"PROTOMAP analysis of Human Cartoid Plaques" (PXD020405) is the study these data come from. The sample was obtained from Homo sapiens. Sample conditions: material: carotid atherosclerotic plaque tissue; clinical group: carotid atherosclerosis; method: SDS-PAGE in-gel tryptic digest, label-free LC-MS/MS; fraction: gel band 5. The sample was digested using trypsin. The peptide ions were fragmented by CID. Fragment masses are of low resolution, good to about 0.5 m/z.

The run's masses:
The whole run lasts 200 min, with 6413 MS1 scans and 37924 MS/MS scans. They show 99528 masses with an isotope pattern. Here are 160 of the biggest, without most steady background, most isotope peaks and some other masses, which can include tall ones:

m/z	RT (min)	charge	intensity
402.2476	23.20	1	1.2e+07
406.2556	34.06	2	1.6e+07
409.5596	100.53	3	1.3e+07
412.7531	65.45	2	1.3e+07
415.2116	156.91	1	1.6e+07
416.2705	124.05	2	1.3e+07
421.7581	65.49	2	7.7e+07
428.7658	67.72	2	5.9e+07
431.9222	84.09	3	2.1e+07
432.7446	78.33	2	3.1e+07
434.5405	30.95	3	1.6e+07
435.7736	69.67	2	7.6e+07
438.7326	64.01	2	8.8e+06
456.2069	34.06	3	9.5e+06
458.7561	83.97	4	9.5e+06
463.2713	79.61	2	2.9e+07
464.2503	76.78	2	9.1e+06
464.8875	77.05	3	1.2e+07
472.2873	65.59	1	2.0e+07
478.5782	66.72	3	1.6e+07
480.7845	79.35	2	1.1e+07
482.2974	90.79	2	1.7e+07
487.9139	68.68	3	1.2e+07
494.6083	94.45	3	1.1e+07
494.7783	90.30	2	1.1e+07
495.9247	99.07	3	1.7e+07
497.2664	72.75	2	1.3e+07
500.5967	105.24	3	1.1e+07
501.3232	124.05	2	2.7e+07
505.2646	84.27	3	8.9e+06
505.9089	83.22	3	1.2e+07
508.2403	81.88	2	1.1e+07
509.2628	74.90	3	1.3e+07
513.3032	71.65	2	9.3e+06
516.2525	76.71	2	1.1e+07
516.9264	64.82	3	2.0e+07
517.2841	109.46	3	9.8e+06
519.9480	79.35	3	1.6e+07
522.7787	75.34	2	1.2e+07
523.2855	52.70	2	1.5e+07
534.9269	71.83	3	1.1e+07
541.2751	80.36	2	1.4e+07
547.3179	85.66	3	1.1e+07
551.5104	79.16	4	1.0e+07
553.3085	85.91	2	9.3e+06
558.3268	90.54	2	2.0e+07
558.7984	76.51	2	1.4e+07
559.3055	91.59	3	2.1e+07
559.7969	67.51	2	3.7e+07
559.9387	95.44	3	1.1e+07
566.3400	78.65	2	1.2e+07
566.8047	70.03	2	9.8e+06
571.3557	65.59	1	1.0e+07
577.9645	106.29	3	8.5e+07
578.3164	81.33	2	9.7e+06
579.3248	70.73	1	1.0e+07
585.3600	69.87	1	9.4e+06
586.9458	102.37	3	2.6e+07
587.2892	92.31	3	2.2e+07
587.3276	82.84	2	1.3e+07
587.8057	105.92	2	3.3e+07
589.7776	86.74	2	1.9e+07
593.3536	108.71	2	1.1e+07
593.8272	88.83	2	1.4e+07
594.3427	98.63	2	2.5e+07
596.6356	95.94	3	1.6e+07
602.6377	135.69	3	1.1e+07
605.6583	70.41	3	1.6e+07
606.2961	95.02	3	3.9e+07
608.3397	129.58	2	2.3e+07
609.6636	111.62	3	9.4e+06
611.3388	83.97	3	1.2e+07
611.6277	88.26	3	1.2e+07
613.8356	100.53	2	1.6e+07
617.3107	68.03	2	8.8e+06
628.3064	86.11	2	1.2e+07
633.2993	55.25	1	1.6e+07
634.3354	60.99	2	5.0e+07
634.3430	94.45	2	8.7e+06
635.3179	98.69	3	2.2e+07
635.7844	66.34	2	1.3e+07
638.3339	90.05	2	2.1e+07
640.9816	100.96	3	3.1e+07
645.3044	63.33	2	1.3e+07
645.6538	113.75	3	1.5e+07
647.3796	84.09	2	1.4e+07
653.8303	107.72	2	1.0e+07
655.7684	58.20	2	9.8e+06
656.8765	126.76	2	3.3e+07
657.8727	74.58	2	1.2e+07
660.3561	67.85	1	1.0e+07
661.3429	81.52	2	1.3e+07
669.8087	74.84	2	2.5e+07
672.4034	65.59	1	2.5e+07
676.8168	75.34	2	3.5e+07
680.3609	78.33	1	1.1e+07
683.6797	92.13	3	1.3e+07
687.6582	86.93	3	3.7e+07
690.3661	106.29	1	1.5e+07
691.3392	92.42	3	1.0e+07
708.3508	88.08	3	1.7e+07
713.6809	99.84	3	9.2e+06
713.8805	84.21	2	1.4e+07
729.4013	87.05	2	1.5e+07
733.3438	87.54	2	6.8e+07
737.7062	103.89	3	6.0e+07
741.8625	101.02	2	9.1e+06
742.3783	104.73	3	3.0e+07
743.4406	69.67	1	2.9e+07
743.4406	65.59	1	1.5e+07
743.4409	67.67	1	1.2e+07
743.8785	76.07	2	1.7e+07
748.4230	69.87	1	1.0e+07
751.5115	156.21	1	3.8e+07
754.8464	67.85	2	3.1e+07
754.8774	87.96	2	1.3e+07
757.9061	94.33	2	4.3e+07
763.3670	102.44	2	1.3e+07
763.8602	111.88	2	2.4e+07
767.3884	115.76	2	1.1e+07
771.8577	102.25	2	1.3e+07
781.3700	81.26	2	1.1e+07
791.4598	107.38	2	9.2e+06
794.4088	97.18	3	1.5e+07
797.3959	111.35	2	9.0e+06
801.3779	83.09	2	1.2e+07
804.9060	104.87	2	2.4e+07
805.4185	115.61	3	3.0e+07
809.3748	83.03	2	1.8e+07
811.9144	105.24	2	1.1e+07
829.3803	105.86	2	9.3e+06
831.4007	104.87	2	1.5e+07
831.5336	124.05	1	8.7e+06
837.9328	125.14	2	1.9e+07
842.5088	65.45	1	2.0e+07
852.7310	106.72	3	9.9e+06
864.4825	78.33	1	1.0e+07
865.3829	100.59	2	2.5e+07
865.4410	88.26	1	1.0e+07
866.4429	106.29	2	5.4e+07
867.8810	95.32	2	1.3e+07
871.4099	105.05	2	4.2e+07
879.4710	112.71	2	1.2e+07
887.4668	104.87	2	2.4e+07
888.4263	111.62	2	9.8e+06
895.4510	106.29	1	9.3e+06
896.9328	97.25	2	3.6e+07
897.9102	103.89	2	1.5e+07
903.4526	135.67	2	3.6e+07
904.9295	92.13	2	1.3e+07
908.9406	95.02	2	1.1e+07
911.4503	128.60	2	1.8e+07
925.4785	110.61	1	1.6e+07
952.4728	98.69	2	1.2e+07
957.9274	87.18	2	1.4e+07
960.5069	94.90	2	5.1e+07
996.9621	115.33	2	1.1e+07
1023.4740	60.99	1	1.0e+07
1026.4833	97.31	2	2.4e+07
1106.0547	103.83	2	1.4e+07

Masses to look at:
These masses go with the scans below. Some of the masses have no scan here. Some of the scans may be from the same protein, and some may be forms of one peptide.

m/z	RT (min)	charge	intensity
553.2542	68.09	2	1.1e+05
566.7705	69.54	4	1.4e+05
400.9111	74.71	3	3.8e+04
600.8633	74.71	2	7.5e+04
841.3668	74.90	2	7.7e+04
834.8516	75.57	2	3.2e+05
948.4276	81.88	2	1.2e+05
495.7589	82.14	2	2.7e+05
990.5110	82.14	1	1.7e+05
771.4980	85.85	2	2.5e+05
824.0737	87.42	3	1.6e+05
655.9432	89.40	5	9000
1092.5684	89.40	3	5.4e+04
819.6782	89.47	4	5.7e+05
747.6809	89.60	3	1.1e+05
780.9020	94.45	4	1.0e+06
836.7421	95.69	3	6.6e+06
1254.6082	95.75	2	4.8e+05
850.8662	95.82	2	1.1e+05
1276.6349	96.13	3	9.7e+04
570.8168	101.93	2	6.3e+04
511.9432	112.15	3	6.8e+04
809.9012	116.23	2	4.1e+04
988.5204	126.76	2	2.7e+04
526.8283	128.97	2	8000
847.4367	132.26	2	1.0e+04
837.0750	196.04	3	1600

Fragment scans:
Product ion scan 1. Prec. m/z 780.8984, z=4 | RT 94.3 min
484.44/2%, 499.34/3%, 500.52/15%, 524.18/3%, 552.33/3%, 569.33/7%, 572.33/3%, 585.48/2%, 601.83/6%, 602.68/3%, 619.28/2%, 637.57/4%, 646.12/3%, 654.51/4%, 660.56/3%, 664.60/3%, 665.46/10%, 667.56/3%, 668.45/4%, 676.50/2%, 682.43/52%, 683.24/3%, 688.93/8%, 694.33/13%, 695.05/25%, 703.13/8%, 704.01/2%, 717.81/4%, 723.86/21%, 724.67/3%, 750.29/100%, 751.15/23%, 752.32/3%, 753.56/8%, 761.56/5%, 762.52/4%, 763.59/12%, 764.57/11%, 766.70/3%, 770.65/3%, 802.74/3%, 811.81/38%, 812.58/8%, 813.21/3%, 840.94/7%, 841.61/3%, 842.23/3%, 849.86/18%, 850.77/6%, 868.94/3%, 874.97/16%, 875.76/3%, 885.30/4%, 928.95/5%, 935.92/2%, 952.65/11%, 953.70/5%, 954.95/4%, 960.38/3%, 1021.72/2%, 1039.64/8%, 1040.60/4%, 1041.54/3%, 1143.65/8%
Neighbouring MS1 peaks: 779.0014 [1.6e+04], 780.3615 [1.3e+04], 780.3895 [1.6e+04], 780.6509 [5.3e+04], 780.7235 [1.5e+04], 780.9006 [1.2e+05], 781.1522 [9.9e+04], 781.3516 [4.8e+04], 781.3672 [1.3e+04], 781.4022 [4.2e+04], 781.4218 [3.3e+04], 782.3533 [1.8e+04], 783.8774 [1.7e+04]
Candidate: VASGPSPGEGISPQSAQAPQ(+0.98)APGDNHVVPVLR
Estimated confidence: 0.45
Close rivals: VASGPSPGEGISPQSAQ(+0.98)APQAPGDNHVVPVLR [0.35]; VASGPSPGEGISPQSAQAPQAPGDN(+0.98)HVVPVLR [0.10]
Labelled peaks (first sequence): 484.44 -> y4, 682.43 -> y6 +VV, 750.29 -> y14(2+), 849.86 -> y16(2+) +QA, 695.05 -> y20(3+), 723.86 -> y21(3+) +S, 874.97 -> y26(3+), 499.34 -> b6, 952.65 -> b11, 1039.64 -> b12 +S, 811.81 -> b18(2+), 665.46 -> y6-17, 703.13 -> b16-18(2+), 683.24 -> y6 M+1, 953.70 -> b11 M+1, 1040.60 -> b12 M+1

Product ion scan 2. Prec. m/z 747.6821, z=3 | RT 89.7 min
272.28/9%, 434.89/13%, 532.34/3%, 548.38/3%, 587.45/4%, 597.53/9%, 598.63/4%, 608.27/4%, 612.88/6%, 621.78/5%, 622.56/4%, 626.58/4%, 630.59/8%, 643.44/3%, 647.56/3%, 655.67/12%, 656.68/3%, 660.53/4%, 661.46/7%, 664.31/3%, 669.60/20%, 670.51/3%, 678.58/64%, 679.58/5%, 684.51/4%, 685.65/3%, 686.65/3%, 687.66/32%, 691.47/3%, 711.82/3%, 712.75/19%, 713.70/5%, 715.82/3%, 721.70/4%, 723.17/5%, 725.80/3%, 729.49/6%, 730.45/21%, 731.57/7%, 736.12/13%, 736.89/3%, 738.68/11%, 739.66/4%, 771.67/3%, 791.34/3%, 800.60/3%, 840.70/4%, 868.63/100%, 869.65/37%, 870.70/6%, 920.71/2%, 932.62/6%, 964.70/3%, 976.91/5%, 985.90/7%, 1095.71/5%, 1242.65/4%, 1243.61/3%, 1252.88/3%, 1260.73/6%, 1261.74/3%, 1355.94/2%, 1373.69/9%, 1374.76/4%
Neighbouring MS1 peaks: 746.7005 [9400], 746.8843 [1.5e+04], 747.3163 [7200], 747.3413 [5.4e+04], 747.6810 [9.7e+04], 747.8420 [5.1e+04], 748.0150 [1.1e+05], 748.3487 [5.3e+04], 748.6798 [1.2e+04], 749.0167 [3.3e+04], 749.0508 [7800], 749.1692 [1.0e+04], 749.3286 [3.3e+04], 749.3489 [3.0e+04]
Candidate: ADGGTGDSSPSPGSSLPSPLSDPR
Estimated confidence: 0.90
Labelled peaks: 272.28 -> y2 +PR, 684.51 -> y6, 771.67 -> y7 +S, 868.63 -> y8 +P, 434.89 -> y8(2+), 655.67 -> y13(2+), 791.34 -> y16(2+) +SPS, 920.71 -> y19(2+) +GDS, 661.46 -> b8, 932.62 -> b11 +SPS, 1260.73 -> b15, 1373.69 -> b16 +L, 687.66 -> b16(2+), 736.12 -> b17(2+) +P, 964.70 -> y9-17, 738.68 -> y15-18(2+), 643.44 -> b8-18, 730.45 -> b9-18, 1242.65 -> b15-18, 678.58 -> b16-18(2+), 731.57 -> b9-18 M+1, 869.65 -> y8 M+1, 1243.61 -> b15-18 M+1, 1261.74 -> b15 M+1, 1374.76 -> b16 M+1

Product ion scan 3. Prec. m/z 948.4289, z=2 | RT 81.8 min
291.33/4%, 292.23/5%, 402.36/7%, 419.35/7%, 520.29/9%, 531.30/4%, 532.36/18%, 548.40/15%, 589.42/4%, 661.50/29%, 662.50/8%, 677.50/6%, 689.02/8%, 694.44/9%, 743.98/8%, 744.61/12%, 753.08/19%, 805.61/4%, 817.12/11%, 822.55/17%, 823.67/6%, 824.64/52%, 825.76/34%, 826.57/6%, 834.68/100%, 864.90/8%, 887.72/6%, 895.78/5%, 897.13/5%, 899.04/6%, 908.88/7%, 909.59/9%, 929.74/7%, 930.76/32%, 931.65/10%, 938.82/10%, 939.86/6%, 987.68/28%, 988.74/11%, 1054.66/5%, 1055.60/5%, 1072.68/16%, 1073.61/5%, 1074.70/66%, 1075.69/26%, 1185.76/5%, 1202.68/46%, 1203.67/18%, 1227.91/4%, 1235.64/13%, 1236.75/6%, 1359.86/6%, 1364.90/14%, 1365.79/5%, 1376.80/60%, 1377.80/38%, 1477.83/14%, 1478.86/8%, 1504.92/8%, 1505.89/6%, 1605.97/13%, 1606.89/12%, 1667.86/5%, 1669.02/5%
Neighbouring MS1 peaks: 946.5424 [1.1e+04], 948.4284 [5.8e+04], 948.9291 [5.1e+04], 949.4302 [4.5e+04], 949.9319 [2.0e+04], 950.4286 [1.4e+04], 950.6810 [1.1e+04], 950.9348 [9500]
Candidate: VEYQC(+71.04)QSYYELQGSK
Estimated confidence: 0.90
Labelled peaks: 291.33 -> y3 +GSK, 419.35 -> y4 +Q, 532.36 -> y5 +L, 661.50 -> y6 +E, 824.64 -> y7 +Y, 987.68 -> y8 +Y, 1074.70 -> y9 +S, 1202.68 -> y10 +Q, 1376.80 -> y11 +C(+71.04), 689.02 -> y11(2+), 1504.92 -> y12 +Q, 753.08 -> y12(2+), 1667.86 -> y13 +Y, 834.68 -> y13(2+), 899.04 -> y14(2+) +E, 520.29 -> b4, 694.44 -> b5 +C(+71.04), 822.55 -> b6 +Q, 909.59 -> b7 +S, 1072.68 -> b8 +Y, 1235.64 -> b9 +Y, 1364.90 -> b10 +E, 1477.83 -> b11 +L, 1605.97 -> b12 +Q, 402.36 -> y4-17, 1185.76 -> y10-17, 1359.86 -> y11-17, 743.98 -> y12-18(2+), 677.50 -> b5-17, 805.61 -> b6-17, 1054.66 -> b8-18, 1055.60 -> b8-17, 662.50 -> y6 M+1, 823.67 -> b6 M+1, 825.76 -> y7 M+1, 988.74 -> y8 M+1, 1073.61 -> b8 M+1, 1075.69 -> y9 M+1, 1203.67 -> y10 M+1, 1236.75 -> b9 M+1, 1365.79 -> b10 M+1, 1377.80 -> y11 M+1, 1478.86 -> b11 M+1, 1505.89 -> y12 M+1, 1606.89 -> b12 M+1, 1669.02 -> y13 M+1

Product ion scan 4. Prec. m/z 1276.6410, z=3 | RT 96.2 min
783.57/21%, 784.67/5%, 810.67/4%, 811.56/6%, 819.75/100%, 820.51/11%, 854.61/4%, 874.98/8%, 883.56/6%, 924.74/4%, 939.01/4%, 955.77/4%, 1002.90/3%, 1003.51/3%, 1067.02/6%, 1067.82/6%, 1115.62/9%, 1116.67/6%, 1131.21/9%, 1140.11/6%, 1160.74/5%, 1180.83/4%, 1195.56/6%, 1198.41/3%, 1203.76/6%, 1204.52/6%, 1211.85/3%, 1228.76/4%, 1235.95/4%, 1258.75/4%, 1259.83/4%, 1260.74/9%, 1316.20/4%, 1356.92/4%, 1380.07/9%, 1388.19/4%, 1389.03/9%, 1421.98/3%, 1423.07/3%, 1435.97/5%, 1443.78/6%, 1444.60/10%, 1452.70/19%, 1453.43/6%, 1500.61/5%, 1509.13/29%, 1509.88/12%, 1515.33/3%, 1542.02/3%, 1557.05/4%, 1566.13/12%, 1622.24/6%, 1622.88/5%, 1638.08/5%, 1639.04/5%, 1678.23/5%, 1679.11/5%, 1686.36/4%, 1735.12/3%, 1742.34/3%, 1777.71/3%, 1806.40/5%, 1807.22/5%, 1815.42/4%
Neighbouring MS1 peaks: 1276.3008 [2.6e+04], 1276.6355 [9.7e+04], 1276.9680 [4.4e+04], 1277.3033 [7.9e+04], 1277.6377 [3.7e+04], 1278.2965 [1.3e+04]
Candidate: AQQEQLLLQKQLQQQQQQPPSQ(+0.98)LC(+57.02)TAPASSHER
Estimated confidence: 0.25
Close rivals: AQQEQLLLQKQLQQ(+0.98)QQQQPPSQLC(+57.02)TAPASSHER [0.15]; AQQEQLLLQKQLQQQQQ(+0.98)QPPSQLC(+57.02)TAPASSHER [0.10]; AQQEQLLLQKQLQQQ(+0.98)QQQPPSQLC(+57.02)TAPASSHER [0.10]; none of these [0.40]
Labelled peaks (first sequence): 783.57 -> y7, 854.61 -> y8 +A, 1115.62 -> y10 +C(+57.02)T, 1228.76 -> y11 +L, 1444.60 -> y13 +SQ(+0.98), 819.75 -> y15(2+) +PP, 1140.11 -> y20(2+), 1260.74 -> y22(2+) +LQ, 1389.03 -> y24(2+) +KQ, 1452.70 -> y25(2+) +Q, 1509.13 -> y26(2+) +L, 1566.13 -> y27(2+) +L, 811.56 -> b7, 924.74 -> b8 +L, 1180.83 -> b10 +QK, 1421.98 -> b12 +QL, 1131.21 -> y20-18(2+), 1380.07 -> y24-18(2+), 784.67 -> y7 M+1, 1116.67 -> y10 M+1, 1423.07 -> b12 M+1

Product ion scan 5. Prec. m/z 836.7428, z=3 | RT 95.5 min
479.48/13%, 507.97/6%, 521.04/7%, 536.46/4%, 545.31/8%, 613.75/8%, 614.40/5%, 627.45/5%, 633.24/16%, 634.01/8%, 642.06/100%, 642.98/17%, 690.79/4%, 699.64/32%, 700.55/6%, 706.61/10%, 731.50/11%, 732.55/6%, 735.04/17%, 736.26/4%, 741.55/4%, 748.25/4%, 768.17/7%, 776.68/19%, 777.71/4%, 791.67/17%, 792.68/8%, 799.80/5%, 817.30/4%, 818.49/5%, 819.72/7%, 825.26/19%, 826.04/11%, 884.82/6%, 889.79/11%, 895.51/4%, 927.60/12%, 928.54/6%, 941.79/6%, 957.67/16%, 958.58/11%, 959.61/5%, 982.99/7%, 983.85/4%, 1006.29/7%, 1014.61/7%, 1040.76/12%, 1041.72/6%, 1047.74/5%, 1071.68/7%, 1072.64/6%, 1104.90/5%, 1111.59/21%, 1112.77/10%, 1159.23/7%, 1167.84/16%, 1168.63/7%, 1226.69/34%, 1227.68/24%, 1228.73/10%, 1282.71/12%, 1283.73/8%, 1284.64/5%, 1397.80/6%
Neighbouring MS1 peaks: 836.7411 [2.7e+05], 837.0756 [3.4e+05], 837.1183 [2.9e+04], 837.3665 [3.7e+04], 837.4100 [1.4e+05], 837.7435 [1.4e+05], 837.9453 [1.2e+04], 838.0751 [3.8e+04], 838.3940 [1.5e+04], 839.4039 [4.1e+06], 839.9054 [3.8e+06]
Candidate: KIDAAQNWLADPNGGPEGEEQIR
Estimated confidence: 0.99
Labelled peaks: 545.31 -> y4, 731.50 -> y6 +GE, 957.67 -> y8 +PE, 479.48 -> y8(2+), 1014.61 -> y9 +G, 507.97 -> y9(2+), 1071.68 -> y10 +G, 536.46 -> y10(2+), 1282.71 -> y12 +PN, 642.06 -> y12(2+), 1397.80 -> y13 +D, 699.64 -> y13(2+), 735.04 -> y14(2+) +A, 791.67 -> y15(2+) +L, 884.82 -> y16(2+) +W, 941.79 -> y17(2+) +N, 627.45 -> b6, 741.55 -> b7 +N, 927.60 -> b8 +W, 1040.76 -> b9 +L, 521.04 -> b9(2+), 1226.69 -> b11 +AD, 613.75 -> b11(2+), 748.25 -> b14(2+) +PNG, 776.68 -> b15(2+) +G, 825.26 -> b16(2+) +P, 889.79 -> b17(2+) +E, 1167.84 -> b22(2+), 732.55 -> y6 M+1, 928.54 -> b8 M+1, 958.58 -> y8 M+1, 1041.72 -> b9 M+1, 1227.68 -> b11 M+1, 1283.73 -> y12 M+1

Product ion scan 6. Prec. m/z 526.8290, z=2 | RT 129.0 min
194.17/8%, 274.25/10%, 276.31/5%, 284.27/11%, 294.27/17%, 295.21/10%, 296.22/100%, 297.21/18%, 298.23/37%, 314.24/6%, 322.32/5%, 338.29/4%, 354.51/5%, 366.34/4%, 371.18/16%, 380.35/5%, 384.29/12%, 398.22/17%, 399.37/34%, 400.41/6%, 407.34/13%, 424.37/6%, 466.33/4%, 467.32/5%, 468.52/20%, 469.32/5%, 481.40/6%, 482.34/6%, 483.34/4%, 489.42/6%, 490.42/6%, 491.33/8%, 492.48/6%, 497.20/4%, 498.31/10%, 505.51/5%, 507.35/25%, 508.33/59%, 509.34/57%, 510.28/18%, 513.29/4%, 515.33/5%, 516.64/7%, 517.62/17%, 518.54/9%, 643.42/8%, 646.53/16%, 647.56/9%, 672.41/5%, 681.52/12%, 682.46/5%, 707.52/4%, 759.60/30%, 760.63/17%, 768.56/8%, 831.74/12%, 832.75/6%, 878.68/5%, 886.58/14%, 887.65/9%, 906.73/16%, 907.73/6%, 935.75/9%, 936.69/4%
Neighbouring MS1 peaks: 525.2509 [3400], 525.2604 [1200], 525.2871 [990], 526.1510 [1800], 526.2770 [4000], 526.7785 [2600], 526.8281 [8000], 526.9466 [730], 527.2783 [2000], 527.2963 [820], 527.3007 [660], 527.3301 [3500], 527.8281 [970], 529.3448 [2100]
Candidate: KYILQLFK
Estimated confidence: 0.90
Labelled peaks: 294.27 -> y2 +FK, 407.34 -> y3 +L, 646.53 -> b5, 759.60 -> b6 +L, 906.73 -> b7 +F, 276.31 -> y2-18, 274.25 -> b2-18, 878.68 -> a7, 647.56 -> b5 M+1, 760.63 -> b6 M+1

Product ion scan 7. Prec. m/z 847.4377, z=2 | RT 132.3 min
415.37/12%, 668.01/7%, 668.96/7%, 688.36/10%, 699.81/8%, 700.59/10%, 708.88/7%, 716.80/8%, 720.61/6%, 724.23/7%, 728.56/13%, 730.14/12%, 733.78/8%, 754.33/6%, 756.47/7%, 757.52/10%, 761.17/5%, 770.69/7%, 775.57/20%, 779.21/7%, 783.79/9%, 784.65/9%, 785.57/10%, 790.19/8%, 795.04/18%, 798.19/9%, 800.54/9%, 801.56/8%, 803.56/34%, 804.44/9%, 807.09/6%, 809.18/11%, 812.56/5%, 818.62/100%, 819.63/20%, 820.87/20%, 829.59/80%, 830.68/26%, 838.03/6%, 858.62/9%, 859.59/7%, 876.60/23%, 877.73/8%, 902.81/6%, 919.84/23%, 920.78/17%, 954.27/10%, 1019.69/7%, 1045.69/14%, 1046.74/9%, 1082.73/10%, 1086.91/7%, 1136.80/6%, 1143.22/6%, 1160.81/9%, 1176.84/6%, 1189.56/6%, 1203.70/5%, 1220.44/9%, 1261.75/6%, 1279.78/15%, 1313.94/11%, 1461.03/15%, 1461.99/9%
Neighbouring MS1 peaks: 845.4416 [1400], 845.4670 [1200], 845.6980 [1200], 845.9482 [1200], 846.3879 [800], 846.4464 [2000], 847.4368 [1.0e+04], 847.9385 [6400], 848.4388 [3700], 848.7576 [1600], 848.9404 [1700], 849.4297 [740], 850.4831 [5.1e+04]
Candidate: STLITDGSTPINLFNT
Estimated confidence: 0.90
Labelled peaks: 818.62 -> y7, 1279.78 -> y12, 415.37 -> b4, 775.57 -> b8, 876.60 -> b9 +T, 1086.91 -> b11 +PI, 1313.94 -> b13 +NL, 1461.03 -> b14 +F, 800.54 -> y7-18, 1045.69 -> y10-18, 1160.81 -> y11-18, 1261.75 -> y12-18, 757.52 -> b8-18, 858.62 -> b9-18, 819.63 -> y7 M+1, 877.73 -> b9 M+1, 1046.74 -> y10-18 M+1, 1461.99 -> b14 M+1

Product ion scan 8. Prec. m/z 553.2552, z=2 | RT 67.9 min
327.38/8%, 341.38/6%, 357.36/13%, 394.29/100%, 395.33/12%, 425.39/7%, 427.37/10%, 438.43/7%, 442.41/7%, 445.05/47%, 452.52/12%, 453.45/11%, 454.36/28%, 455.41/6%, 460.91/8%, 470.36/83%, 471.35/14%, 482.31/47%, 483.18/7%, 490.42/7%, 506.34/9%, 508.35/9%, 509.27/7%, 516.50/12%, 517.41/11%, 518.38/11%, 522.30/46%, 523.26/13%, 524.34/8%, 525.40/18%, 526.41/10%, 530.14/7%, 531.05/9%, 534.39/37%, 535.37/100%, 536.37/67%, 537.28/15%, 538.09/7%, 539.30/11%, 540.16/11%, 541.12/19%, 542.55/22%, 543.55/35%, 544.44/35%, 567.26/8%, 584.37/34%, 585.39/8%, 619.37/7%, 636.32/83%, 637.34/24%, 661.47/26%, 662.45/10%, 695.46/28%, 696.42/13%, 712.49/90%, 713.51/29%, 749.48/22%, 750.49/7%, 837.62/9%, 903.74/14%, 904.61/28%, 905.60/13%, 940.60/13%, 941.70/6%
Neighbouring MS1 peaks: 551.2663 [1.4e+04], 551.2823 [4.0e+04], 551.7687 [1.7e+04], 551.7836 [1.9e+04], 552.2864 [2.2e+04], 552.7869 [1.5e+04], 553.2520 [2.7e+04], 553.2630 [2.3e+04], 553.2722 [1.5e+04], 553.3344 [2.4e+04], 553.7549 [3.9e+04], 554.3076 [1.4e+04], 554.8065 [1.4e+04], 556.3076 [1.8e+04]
Candidate: AGEVINQPMM(+15.99)
Estimated confidence: 0.70
Close rivals: AGEVINQPM(+15.99)M [0.25]
Labelled peaks (first sequence): 394.29 -> y3 +PMM(+15.99), 522.30 -> y4 +Q, 636.32 -> y5 +N, 749.48 -> y6 +I, 357.36 -> b4, 470.36 -> b5 +I, 584.37 -> b6 +N, 712.49 -> b7 +Q, 940.60 -> b9 +PM, 619.37 -> y5-17, 695.46 -> b7-17, 442.41 -> a5, 395.33 -> y3 M+1, 471.35 -> b5 M+1, 523.26 -> y4 M+1, 585.39 -> b6 M+1, 637.34 -> y5 M+1, 696.42 -> b7-17 M+1, 713.51 -> b7 M+1, 750.49 -> y6 M+1, 941.70 -> b9 M+1

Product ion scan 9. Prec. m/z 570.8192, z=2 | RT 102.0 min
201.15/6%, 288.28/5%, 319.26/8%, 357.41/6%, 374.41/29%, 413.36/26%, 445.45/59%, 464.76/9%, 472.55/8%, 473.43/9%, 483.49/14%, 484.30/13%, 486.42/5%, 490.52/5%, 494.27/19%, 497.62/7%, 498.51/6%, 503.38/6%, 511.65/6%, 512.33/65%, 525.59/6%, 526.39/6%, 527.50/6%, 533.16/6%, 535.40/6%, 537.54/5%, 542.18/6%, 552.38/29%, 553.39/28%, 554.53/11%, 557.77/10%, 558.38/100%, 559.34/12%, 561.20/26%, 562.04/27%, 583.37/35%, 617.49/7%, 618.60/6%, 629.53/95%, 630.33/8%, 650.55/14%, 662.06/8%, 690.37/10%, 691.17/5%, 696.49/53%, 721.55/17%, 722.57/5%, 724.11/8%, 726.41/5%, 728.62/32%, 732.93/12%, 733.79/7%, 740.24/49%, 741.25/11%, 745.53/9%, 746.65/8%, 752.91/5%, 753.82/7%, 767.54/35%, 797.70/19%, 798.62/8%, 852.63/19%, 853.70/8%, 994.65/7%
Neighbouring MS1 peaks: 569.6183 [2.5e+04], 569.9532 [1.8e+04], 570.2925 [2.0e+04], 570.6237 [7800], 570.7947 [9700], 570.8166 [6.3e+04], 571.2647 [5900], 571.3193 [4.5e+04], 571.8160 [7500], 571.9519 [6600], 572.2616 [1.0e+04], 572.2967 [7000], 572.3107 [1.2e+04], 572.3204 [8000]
Candidate: (-17.03)-QTAEVALANLK
Estimated confidence: 0.99
Labelled peaks: 374.41 -> y3 +NLK, 445.45 -> y4 +A, 558.38 -> y5 +L, 629.53 -> y6 +A, 728.62 -> y7 +V, 413.36 -> b4, 512.33 -> b5 +V, 583.37 -> b6 +A, 696.49 -> b7 +L, 767.54 -> b8 +A, 994.65 -> b10 +NL, 357.41 -> y3-17, 494.27 -> b5-18, 562.04 -> parent-18(2+), 559.34 -> y5 M+1

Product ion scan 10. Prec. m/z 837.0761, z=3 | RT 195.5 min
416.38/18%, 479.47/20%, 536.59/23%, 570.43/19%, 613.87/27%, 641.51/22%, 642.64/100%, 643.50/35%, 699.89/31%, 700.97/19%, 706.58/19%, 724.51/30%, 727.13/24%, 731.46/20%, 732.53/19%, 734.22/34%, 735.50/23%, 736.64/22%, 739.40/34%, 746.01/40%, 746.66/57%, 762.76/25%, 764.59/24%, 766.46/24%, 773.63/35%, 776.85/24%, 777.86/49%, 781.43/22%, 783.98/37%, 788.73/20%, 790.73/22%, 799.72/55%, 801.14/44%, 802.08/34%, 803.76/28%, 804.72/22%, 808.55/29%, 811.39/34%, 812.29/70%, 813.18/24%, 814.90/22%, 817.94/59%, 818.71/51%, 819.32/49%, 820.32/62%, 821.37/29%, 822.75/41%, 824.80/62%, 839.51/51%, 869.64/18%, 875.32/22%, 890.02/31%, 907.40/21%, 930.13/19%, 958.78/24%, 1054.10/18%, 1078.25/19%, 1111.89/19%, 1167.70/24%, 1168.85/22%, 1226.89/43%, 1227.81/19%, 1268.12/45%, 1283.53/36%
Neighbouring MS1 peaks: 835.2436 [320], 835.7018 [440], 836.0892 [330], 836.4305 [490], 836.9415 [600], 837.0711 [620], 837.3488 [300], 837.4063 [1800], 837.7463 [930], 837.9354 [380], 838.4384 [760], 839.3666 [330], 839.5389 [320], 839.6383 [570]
Candidate: KIDAAQNWLADPN(+0.98)GGPEGEEQIR
Estimated confidence: 0.25
Close rivals: none of these [0.75]
Labelled peaks: 416.38 -> y3 +QIR, 731.46 -> y6 +GEE, 479.47 -> y8(2+) +PE, 1283.53 -> y12, 642.64 -> y12(2+), 699.89 -> y13(2+) +D, 735.50 -> y14(2+) +A, 613.87 -> b11(2+), 776.85 -> b15(2+), 890.02 -> b17(2+) +PE, 1111.89 -> b21(2+)

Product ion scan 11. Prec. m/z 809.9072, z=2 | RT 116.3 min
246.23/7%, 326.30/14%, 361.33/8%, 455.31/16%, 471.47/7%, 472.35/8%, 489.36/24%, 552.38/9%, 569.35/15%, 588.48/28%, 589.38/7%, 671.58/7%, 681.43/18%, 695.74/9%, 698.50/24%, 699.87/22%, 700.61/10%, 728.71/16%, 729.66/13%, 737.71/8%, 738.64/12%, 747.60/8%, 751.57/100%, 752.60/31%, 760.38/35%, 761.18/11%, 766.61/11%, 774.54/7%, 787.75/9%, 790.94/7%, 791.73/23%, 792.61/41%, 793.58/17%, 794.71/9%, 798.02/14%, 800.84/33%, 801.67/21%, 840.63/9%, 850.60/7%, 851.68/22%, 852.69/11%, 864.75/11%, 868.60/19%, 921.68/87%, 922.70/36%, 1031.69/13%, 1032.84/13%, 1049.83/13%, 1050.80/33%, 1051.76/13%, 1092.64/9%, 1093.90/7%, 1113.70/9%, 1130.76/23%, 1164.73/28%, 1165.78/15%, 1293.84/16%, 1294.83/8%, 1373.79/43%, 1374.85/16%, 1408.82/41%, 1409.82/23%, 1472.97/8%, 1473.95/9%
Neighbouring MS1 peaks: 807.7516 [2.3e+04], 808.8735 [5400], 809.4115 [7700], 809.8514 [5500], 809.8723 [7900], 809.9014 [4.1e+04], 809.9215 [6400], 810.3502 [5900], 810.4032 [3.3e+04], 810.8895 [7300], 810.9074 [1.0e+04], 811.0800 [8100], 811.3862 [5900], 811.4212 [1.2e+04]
Candidate: PLDENEGIYVQDVK
Estimated confidence: 0.99
Labelled peaks: 246.23 -> y2 +VK, 361.33 -> y3 +D, 489.36 -> y4 +Q, 588.48 -> y5 +V, 751.57 -> y6 +Y, 864.75 -> y7 +I, 921.68 -> y8 +G, 1050.80 -> y9 +E, 1164.73 -> y10 +N, 1293.84 -> y11 +E, 1408.82 -> y12 +D, 326.30 -> b3 +PLD, 455.31 -> b4 +E, 569.35 -> b5 +N, 698.50 -> b6 +E, 868.60 -> b8 +GI, 1031.69 -> b9 +Y, 1130.76 -> b10 +V, 1373.79 -> b12 +QD, 1472.97 -> b13 +V, 471.47 -> y4-18, 472.35 -> y4-17, 552.38 -> b5-17, 681.43 -> b6-17, 850.60 -> b8-18, 1113.70 -> b10-17, 800.84 -> parent-18(2+), 589.38 -> y5 M+1, 752.60 -> y6 M+1, 922.70 -> y8 M+1, 1051.76 -> y9 M+1, 1165.78 -> y10 M+1, 1294.83 -> y11 M+1, 1374.85 -> b12 M+1, 1409.82 -> y12 M+1, 1473.95 -> b13 M+1

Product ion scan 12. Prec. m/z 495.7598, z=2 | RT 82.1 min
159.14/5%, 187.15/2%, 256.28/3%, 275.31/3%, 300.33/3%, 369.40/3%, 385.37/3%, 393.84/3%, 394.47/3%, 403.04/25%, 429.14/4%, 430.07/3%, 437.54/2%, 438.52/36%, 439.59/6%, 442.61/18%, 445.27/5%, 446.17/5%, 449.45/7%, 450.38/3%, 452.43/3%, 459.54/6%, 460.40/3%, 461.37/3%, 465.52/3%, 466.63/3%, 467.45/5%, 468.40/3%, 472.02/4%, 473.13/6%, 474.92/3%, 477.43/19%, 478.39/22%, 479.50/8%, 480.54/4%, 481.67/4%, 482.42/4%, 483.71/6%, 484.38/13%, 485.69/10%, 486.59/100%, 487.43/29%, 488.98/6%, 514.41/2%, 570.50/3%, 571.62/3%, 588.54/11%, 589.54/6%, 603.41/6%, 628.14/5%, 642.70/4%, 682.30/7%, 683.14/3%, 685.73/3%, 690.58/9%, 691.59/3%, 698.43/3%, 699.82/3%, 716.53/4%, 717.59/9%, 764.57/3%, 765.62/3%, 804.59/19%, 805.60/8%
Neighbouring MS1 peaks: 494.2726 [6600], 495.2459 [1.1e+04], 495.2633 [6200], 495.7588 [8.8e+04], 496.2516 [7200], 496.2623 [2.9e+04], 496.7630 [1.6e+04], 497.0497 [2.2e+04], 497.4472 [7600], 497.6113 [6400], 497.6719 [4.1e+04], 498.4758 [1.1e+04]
Candidate: DASEEAIKK
Estimated confidence: 0.99
Labelled peaks: 275.31 -> y2 +KK, 459.54 -> y4 +AI, 588.54 -> y5 +E, 717.59 -> y6 +E, 804.59 -> y7 +S, 403.04 -> y7(2+), 438.52 -> y8(2+) +A, 187.15 -> b2 +DA, 603.41 -> b6, 716.53 -> b7 +I, 570.50 -> y5-18, 256.28 -> b3-18, 385.37 -> b4-18, 514.41 -> b5-18, 698.43 -> b7-18, 159.14 -> a2, 486.59 -> parent-18(2+), 805.60 -> y7 M+1

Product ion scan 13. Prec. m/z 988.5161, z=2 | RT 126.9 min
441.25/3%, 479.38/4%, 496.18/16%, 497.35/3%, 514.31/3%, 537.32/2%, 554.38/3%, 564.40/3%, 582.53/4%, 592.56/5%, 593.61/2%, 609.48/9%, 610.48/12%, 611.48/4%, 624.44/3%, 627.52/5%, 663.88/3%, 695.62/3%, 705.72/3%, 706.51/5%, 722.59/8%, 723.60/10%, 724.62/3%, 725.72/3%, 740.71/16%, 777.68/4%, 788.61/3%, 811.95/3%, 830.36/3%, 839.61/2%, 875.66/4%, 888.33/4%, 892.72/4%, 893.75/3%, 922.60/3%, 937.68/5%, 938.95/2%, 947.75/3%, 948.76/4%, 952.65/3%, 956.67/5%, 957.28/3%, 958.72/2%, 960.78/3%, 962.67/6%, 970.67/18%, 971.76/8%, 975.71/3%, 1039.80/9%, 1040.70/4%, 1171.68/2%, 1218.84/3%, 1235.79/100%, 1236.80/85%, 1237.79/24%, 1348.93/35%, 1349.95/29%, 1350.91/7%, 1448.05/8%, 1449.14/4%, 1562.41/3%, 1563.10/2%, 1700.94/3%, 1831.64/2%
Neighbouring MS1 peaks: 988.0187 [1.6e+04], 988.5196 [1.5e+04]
Candidate: ISVNNVLPVFDNLM(+15.99)QQK via the M+1 peak
Estimated confidence: 0.55
Close rivals: ISVNNVLPVFDNLM(+15.99)QQ(+0.98)K [0.15]; ISVNNVLPVFDN(+0.98)LM(+15.99)QQK [0.05]; ISVNNVLPVFDNLM(+15.99)Q(+0.98)QK [0.05]; none of these [0.20]
Labelled peaks (first sequence): 777.68 -> y6, 892.72 -> y7 +D, 1039.80 -> y8 +F, 1235.79 -> y10 +PV, 1348.93 -> y11 +L, 1448.05 -> y12 +V, 888.33 -> y15(2+) +VNN, 627.52 -> b6, 740.71 -> b7 +L, 875.66 -> y7-17, 1218.84 -> y10-17, 610.48 -> b6-17, 722.59 -> b7-18, 723.60 -> b7-17, 609.48 -> b6-18 or y10-18(2+), 611.48 -> b6-17 M+1, 1040.70 -> y8 M+1, 1236.80 -> y10 M+1, 1349.95 -> y11 M+1, 1449.14 -> y12 M+1

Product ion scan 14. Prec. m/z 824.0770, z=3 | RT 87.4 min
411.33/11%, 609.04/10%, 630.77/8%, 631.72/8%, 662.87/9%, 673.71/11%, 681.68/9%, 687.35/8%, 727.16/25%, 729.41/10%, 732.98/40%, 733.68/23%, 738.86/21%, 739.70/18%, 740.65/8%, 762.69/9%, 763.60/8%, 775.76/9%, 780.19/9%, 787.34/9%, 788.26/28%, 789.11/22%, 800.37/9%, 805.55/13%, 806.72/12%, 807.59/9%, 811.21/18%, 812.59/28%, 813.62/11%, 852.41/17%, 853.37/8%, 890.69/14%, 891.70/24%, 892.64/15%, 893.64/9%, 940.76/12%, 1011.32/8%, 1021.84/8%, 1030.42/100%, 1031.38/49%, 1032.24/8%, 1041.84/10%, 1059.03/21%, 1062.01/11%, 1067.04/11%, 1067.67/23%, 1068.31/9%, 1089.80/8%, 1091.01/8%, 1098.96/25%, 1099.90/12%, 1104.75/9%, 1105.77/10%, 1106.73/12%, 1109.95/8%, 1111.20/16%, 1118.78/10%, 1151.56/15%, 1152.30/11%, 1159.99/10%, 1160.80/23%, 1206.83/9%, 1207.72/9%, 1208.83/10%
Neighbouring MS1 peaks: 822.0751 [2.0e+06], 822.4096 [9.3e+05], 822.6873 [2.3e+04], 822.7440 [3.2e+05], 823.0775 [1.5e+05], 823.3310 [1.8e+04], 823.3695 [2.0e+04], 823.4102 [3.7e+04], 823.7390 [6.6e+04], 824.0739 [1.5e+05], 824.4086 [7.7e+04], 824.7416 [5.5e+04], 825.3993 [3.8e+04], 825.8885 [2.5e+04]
Candidate: C(+57.02)IHPC(+57.02)IITEENMNKNNIQLK via the M+1 peak
Estimated confidence: 0.50
Close rivals: none of these [0.50]
Labelled peaks: 729.41 -> y6, 609.04 -> y10(2+), 673.71 -> y11(2+) +E, 1030.42 -> y17(2+), 732.98 -> y18(3+) +H, 411.33 -> b3 +C(+57.02)IH, 1041.84 -> b17(2+), 1105.77 -> b18(2+) +Q, 1021.84 -> y17-17(2+)

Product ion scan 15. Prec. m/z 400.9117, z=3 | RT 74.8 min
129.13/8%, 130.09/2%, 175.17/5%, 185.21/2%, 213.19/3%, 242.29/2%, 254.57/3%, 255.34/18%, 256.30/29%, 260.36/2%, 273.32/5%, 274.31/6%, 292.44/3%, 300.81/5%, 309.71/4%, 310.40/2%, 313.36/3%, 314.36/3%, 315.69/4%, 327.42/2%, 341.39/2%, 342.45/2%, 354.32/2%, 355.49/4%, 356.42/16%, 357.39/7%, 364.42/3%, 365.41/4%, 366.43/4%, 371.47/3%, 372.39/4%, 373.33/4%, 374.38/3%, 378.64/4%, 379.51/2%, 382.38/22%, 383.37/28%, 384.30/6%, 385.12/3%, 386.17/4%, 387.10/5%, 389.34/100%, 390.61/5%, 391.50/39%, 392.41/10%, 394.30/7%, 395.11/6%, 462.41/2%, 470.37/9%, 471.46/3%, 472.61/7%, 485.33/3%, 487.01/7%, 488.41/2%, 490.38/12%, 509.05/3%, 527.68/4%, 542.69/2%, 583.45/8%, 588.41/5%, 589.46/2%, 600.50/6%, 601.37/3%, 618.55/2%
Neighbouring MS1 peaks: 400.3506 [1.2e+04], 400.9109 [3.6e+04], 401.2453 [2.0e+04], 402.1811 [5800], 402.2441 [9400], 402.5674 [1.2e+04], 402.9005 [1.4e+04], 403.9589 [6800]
Candidate: KVLELQTELK
Estimated confidence: 0.99
Labelled peaks: 260.36 -> y2 +LK, 389.34 -> y3 +E, 490.38 -> y4 +T, 341.39 -> b3 +KVL, 470.37 -> b4 +E, 583.45 -> b5 +L, 356.42 -> b6(2+) +Q

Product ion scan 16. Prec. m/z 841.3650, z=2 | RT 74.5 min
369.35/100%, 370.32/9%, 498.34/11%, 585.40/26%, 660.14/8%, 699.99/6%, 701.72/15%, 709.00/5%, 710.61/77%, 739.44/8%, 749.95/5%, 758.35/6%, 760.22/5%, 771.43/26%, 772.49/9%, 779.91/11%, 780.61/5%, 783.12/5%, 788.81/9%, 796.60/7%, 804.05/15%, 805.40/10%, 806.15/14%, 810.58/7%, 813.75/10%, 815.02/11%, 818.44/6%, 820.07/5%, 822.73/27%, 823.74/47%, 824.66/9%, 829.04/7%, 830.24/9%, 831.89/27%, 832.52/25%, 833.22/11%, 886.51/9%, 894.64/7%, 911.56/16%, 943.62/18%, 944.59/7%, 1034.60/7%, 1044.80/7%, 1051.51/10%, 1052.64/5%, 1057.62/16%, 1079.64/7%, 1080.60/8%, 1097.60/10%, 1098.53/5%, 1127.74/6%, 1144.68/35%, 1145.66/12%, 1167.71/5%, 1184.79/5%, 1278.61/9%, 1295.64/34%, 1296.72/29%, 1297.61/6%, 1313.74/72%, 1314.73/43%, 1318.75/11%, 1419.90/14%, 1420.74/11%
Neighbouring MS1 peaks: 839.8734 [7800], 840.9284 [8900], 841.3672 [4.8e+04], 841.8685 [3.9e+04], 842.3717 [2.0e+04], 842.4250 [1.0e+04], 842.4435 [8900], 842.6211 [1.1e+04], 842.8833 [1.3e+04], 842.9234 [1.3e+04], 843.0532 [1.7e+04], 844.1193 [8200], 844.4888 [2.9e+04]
Candidate: YVTC(+71.04)SNGDWSEPPR
Estimated confidence: 0.90
Labelled peaks: 369.35 -> y3 +PPR, 498.34 -> y4 +E, 585.40 -> y5 +S, 771.43 -> y6 +W, 886.51 -> y7 +D, 943.62 -> y8 +G, 1057.62 -> y9 +N, 1144.68 -> y10 +S, 1318.75 -> y11 +C(+71.04), 660.14 -> y11(2+), 1419.90 -> y12 +T, 710.61 -> y12(2+), 760.22 -> y13(2+) +V, 739.44 -> b6, 796.60 -> b7 +G, 911.56 -> b8 +D, 1097.60 -> b9 +W, 1184.79 -> b10 +S, 1313.74 -> b11 +E, 1127.74 -> y10-17, 894.64 -> b8-17, 1079.64 -> b9-18, 1080.60 -> b9-17, 1167.71 -> b10-17, 1295.64 -> b11-18, 832.52 -> parent-18(2+), 370.32 -> y3 M+1, 772.49 -> y6 M+1, 944.59 -> y8 M+1, 1098.53 -> b9 M+1, 1145.66 -> y10 M+1, 1296.72 -> b11-18 M+1, 1314.73 -> b11 M+1, 1420.74 -> y12 M+1

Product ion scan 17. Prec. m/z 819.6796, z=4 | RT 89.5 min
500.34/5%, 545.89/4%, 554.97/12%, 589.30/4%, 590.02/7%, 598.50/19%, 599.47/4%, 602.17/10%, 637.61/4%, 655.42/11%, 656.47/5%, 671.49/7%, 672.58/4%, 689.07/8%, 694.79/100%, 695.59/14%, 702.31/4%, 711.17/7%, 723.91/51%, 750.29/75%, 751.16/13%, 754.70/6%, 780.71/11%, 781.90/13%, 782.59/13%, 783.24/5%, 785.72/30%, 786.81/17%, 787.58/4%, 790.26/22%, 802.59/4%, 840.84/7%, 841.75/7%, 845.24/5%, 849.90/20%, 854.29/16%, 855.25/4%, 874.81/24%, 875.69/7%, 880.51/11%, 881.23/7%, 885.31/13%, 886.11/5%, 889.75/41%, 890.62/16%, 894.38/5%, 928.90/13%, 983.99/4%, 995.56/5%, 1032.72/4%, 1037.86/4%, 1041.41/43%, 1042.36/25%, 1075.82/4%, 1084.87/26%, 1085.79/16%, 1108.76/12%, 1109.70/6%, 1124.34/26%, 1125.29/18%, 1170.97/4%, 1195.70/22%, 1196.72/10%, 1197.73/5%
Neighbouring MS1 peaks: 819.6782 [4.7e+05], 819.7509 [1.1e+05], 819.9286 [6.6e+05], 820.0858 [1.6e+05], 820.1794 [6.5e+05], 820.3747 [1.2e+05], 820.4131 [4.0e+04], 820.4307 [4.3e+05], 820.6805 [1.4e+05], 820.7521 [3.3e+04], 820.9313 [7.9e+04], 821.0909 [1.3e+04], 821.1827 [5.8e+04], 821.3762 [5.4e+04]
Candidate: RVASGPSPGEGISPQSAQAPQAPGDNHVVPVLR
Estimated confidence: 0.90
Labelled peaks: 750.29 -> y14(2+), 785.72 -> y15(2+) +A, 849.90 -> y16(2+) +Q, 885.31 -> y17(2+) +A, 1041.41 -> y20(2+) +PQS, 694.79 -> y20(3+), 1084.87 -> y21(2+) +S, 874.81 -> y26(3+), 655.42 -> b7, 995.56 -> b11, 1108.76 -> b12 +I, 554.97 -> b12(2+), 1195.70 -> b13 +S, 598.50 -> b13(2+), 790.26 -> b17(2+), 854.29 -> b18(2+) +Q, 889.75 -> b19(2+) +A, 880.51 -> b19-18(2+), 928.90 -> y18(2+) or b20-18(2+), 656.47 -> b7 M+1, 1109.70 -> b12 M+1, 1196.72 -> b13 M+1

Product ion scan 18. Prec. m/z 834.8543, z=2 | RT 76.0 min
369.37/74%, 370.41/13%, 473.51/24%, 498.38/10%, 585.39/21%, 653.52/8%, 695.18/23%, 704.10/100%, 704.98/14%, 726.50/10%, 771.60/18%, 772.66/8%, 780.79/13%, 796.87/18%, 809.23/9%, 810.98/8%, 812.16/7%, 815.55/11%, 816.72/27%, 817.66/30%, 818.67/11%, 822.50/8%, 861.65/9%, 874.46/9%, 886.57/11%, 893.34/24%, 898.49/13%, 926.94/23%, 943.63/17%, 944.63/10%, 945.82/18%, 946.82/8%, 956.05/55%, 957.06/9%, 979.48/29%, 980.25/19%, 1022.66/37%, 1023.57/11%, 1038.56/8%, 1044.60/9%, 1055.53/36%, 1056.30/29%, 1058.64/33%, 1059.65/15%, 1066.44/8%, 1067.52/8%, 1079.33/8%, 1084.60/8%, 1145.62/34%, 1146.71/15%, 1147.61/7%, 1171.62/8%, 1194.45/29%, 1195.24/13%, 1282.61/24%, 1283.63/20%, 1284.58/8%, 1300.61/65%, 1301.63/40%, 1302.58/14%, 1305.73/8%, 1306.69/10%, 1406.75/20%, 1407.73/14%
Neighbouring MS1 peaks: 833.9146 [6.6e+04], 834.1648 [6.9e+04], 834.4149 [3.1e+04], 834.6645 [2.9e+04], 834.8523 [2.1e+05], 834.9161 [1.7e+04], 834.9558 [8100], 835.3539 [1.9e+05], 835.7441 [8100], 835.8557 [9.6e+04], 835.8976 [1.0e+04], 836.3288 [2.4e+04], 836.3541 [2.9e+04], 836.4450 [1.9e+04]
Against scan 16, the neutral mass is about 13.02 Da lighter. The peaks in common include scan 16's y3, y4, y5, y6, y7 and y8. Shifted by that mass: scan 16's b6 to 726.50, b8 to 898.49, b9 to 1084.60, b10 to 1171.62, b11 to 1300.61.
Candidate: YVTC(+57.02)SN(+0.98)GDWSEPPR
Estimated confidence: 0.99
Labelled peaks: 369.37 -> y3 +PPR, 498.38 -> y4 +E, 585.39 -> y5 +S, 771.60 -> y6 +W, 886.57 -> y7 +D, 943.63 -> y8 +G, 1058.64 -> y9 +N(+0.98), 1145.62 -> y10 +S, 1305.73 -> y11 +C(+57.02), 653.52 -> y11(2+), 1406.75 -> y12 +T, 704.10 -> y12(2+), 726.50 -> b6, 898.49 -> b8 +GD, 1084.60 -> b9 +W, 1171.62 -> b10 +S, 1300.61 -> b11 +E, 1066.44 -> b9-18, 1067.52 -> b9-17, 1282.61 -> b11-18, 370.41 -> y3 M+1, 772.66 -> y6 M+1, 944.63 -> y8 M+1, 1059.65 -> y9 M+1, 1146.71 -> y10 M+1, 1283.63 -> b11-18 M+1, 1301.63 -> b11 M+1, 1407.73 -> y12 M+1

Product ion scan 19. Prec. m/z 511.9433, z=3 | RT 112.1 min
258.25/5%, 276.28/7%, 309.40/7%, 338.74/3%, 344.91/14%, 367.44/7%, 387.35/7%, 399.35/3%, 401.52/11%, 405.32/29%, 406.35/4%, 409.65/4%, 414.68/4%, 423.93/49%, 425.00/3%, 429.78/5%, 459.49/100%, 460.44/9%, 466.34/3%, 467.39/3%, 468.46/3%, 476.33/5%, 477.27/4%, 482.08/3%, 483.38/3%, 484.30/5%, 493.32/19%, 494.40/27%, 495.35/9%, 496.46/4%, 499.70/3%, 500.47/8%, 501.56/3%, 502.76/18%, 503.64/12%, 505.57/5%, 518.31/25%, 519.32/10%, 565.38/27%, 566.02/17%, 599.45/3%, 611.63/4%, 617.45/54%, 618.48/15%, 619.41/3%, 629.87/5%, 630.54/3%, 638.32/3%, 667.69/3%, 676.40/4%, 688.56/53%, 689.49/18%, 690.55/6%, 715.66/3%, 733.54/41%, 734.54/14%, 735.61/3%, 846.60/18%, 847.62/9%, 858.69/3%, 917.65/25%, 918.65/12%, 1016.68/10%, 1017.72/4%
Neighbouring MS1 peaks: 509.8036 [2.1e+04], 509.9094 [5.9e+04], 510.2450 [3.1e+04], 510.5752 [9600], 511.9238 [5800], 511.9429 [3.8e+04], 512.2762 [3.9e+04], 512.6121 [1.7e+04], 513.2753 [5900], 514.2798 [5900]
Candidate: IQAAEYGLAVLEEK
Estimated confidence: 0.99
Labelled peaks: 276.28 -> y2 +EK, 405.32 -> y3 +E, 518.31 -> y4 +L, 617.45 -> y5 +V, 688.56 -> y6 +A, 344.91 -> y6(2+), 401.52 -> y7(2+) +L, 858.69 -> y8 +G, 611.63 -> y11(2+) +AEY, 676.40 -> b6, 733.54 -> b7 +G, 846.60 -> b8 +L, 423.93 -> b8(2+), 917.65 -> b9 +A, 459.49 -> b9(2+), 1016.68 -> b10 +V, 565.38 -> b11(2+) +L, 258.25 -> y2-18, 387.35 -> y3-18, 599.45 -> y5-18, 406.35 -> y3 M+1, 519.32 -> y4 M+1, 618.48 -> y5 M+1, 689.49 -> y6 M+1, 734.54 -> b7 M+1, 847.62 -> b8 M+1, 918.65 -> b9 M+1, 1017.72 -> b10 M+1

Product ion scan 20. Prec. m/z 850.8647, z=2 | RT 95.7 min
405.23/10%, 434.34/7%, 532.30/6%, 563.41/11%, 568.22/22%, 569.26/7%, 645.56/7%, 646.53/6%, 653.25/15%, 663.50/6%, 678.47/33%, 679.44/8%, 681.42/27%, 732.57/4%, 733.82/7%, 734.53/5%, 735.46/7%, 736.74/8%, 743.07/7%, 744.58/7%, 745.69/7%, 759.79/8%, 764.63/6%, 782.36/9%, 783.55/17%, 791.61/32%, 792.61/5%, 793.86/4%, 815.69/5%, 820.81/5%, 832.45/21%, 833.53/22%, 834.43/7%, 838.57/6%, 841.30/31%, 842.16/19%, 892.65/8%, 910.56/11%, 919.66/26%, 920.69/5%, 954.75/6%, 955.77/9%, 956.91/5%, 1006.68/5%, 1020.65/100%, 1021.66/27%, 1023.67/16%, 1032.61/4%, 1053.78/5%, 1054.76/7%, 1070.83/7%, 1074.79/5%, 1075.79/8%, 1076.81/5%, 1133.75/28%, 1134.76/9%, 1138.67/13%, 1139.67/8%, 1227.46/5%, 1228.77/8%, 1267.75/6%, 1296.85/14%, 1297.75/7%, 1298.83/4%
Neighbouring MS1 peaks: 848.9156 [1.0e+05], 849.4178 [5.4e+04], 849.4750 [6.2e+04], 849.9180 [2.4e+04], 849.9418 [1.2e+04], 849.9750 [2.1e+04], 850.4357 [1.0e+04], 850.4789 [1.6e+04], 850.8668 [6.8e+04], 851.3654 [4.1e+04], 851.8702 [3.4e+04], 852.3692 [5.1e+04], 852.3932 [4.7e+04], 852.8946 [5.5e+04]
Candidate: C(+57.02)DEYITQLDEMQR
Estimated confidence: 0.99
Labelled peaks: 434.34 -> y3 +MQR, 563.41 -> y4 +E, 678.47 -> y5 +D, 791.61 -> y6 +L, 919.66 -> y7 +Q, 1020.65 -> y8 +T, 1133.75 -> y9 +I, 1296.85 -> y10 +Y, 405.23 -> b3 +C(+57.02)DE, 568.22 -> b4 +Y, 681.42 -> b5 +I, 782.36 -> b6 +T, 910.56 -> b7 +Q, 1023.67 -> b8 +L, 1138.67 -> b9 +D, 1267.75 -> b10 +E, 663.50 -> b5-18, 1006.68 -> b8-17, 569.26 -> b4 M+1, 679.44 -> y5 M+1, 792.61 -> y6 M+1, 920.69 -> y7 M+1, 1021.66 -> y8 M+1, 1134.76 -> y9 M+1, 1139.67 -> b9 M+1, 1297.75 -> y10 M+1

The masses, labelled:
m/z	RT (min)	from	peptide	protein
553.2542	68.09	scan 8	AGEVINQPMM(+15.99) (site uncertain)	VCL
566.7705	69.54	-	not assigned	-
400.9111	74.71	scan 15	KVLELQTELK	BICD2
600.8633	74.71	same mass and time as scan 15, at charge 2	KVLELQTELK	BICD2
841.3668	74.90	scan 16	YVTC(+71.04)SNGDWSEPPR	CFHR4
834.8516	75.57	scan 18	YVTC(+57.02)SN(+0.98)GDWSEPPR	CFHR4
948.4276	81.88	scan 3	VEYQC(+71.04)QSYYELQGSK	CFHR4
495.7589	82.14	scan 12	DASEEAIKK	VCL
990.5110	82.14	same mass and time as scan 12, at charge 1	DASEEAIKK	VCL
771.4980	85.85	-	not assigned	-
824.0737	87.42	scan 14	C(+57.02)IHPC(+57.02)IITEENMNKNNIQLK via the M+1 peak (uncertain)	CFHR4, if the peptide is right
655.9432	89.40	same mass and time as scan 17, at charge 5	RVASGPSPGEGISPQSAQAPQAPGDNHVVPVLR	MVP
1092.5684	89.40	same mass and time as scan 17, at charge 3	RVASGPSPGEGISPQSAQAPQAPGDNHVVPVLR	MVP
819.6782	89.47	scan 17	RVASGPSPGEGISPQSAQAPQAPGDNHVVPVLR	MVP
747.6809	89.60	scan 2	ADGGTGDSSPSPGSSLPSPLSDPR	BICD2
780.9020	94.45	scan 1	VASGPSPGEGISPQSAQAPQ(+0.98)APGDNHVVPVLR (site uncertain)	MVP
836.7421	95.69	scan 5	KIDAAQNWLADPNGGPEGEEQIR	VCL
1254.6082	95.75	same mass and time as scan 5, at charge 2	KIDAAQNWLADPNGGPEGEEQIR	VCL
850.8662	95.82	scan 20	C(+57.02)DEYITQLDEMQR	BICD2
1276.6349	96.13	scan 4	AQQEQLLLQKQLQQQQQQPPSQ(+0.98)LC(+57.02)TAPASSHER (only a guess)	PALM2AKAP2, if the peptide is right
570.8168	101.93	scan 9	(-17.03)-QTAEVALANLK	BICD2 (or a close relative)
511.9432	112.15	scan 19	IQAAEYGLAVLEEK	BICD2
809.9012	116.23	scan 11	PLDENEGIYVQDVK	MVP
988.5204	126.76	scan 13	ISVNNVLPVFDNLM(+15.99)QQK via the M+1 peak (modification uncertain)	CTSD
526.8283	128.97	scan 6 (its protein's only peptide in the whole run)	KYILQLFK	CCR4 (rests on one peptide)
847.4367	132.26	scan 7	STLITDGSTPINLFNT	MVP
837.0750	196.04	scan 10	KIDAAQNWLADPN(+0.98)GGPEGEEQIR (only a guess)	VCL, if the peptide is right

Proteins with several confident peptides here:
- Scans 1, 7, 11 and 17: 4 peptides of Major vault protein (MVP, Q14764). These scans cover residues 381-394, 829-844 and 861-893 of its 893 residues.
- Scans 2, 9, 15, 19 and 20: 5 peptides of Protein bicaudal D homolog 2 (BICD2, Q8TD16). These scans cover residues 41-54, 117-126, 598-621, 702-712 and 754-766 of its 824 residues. 1 of the peptides could also come from a close relative.
- Scans 3, 16 and 18: 2 peptides of Complement factor H-related protein 4 (CFHR4, Q92496). These scans cover residues 236-264 of its 578 residues. Scan 14 may belong here too.
- Scans 5, 8 and 12: 3 peptides of Vinculin (VCL, P18206). These scans cover residues 387-409, 724-732 and 890-899 of its 1134 residues. Scan 10 may belong here too.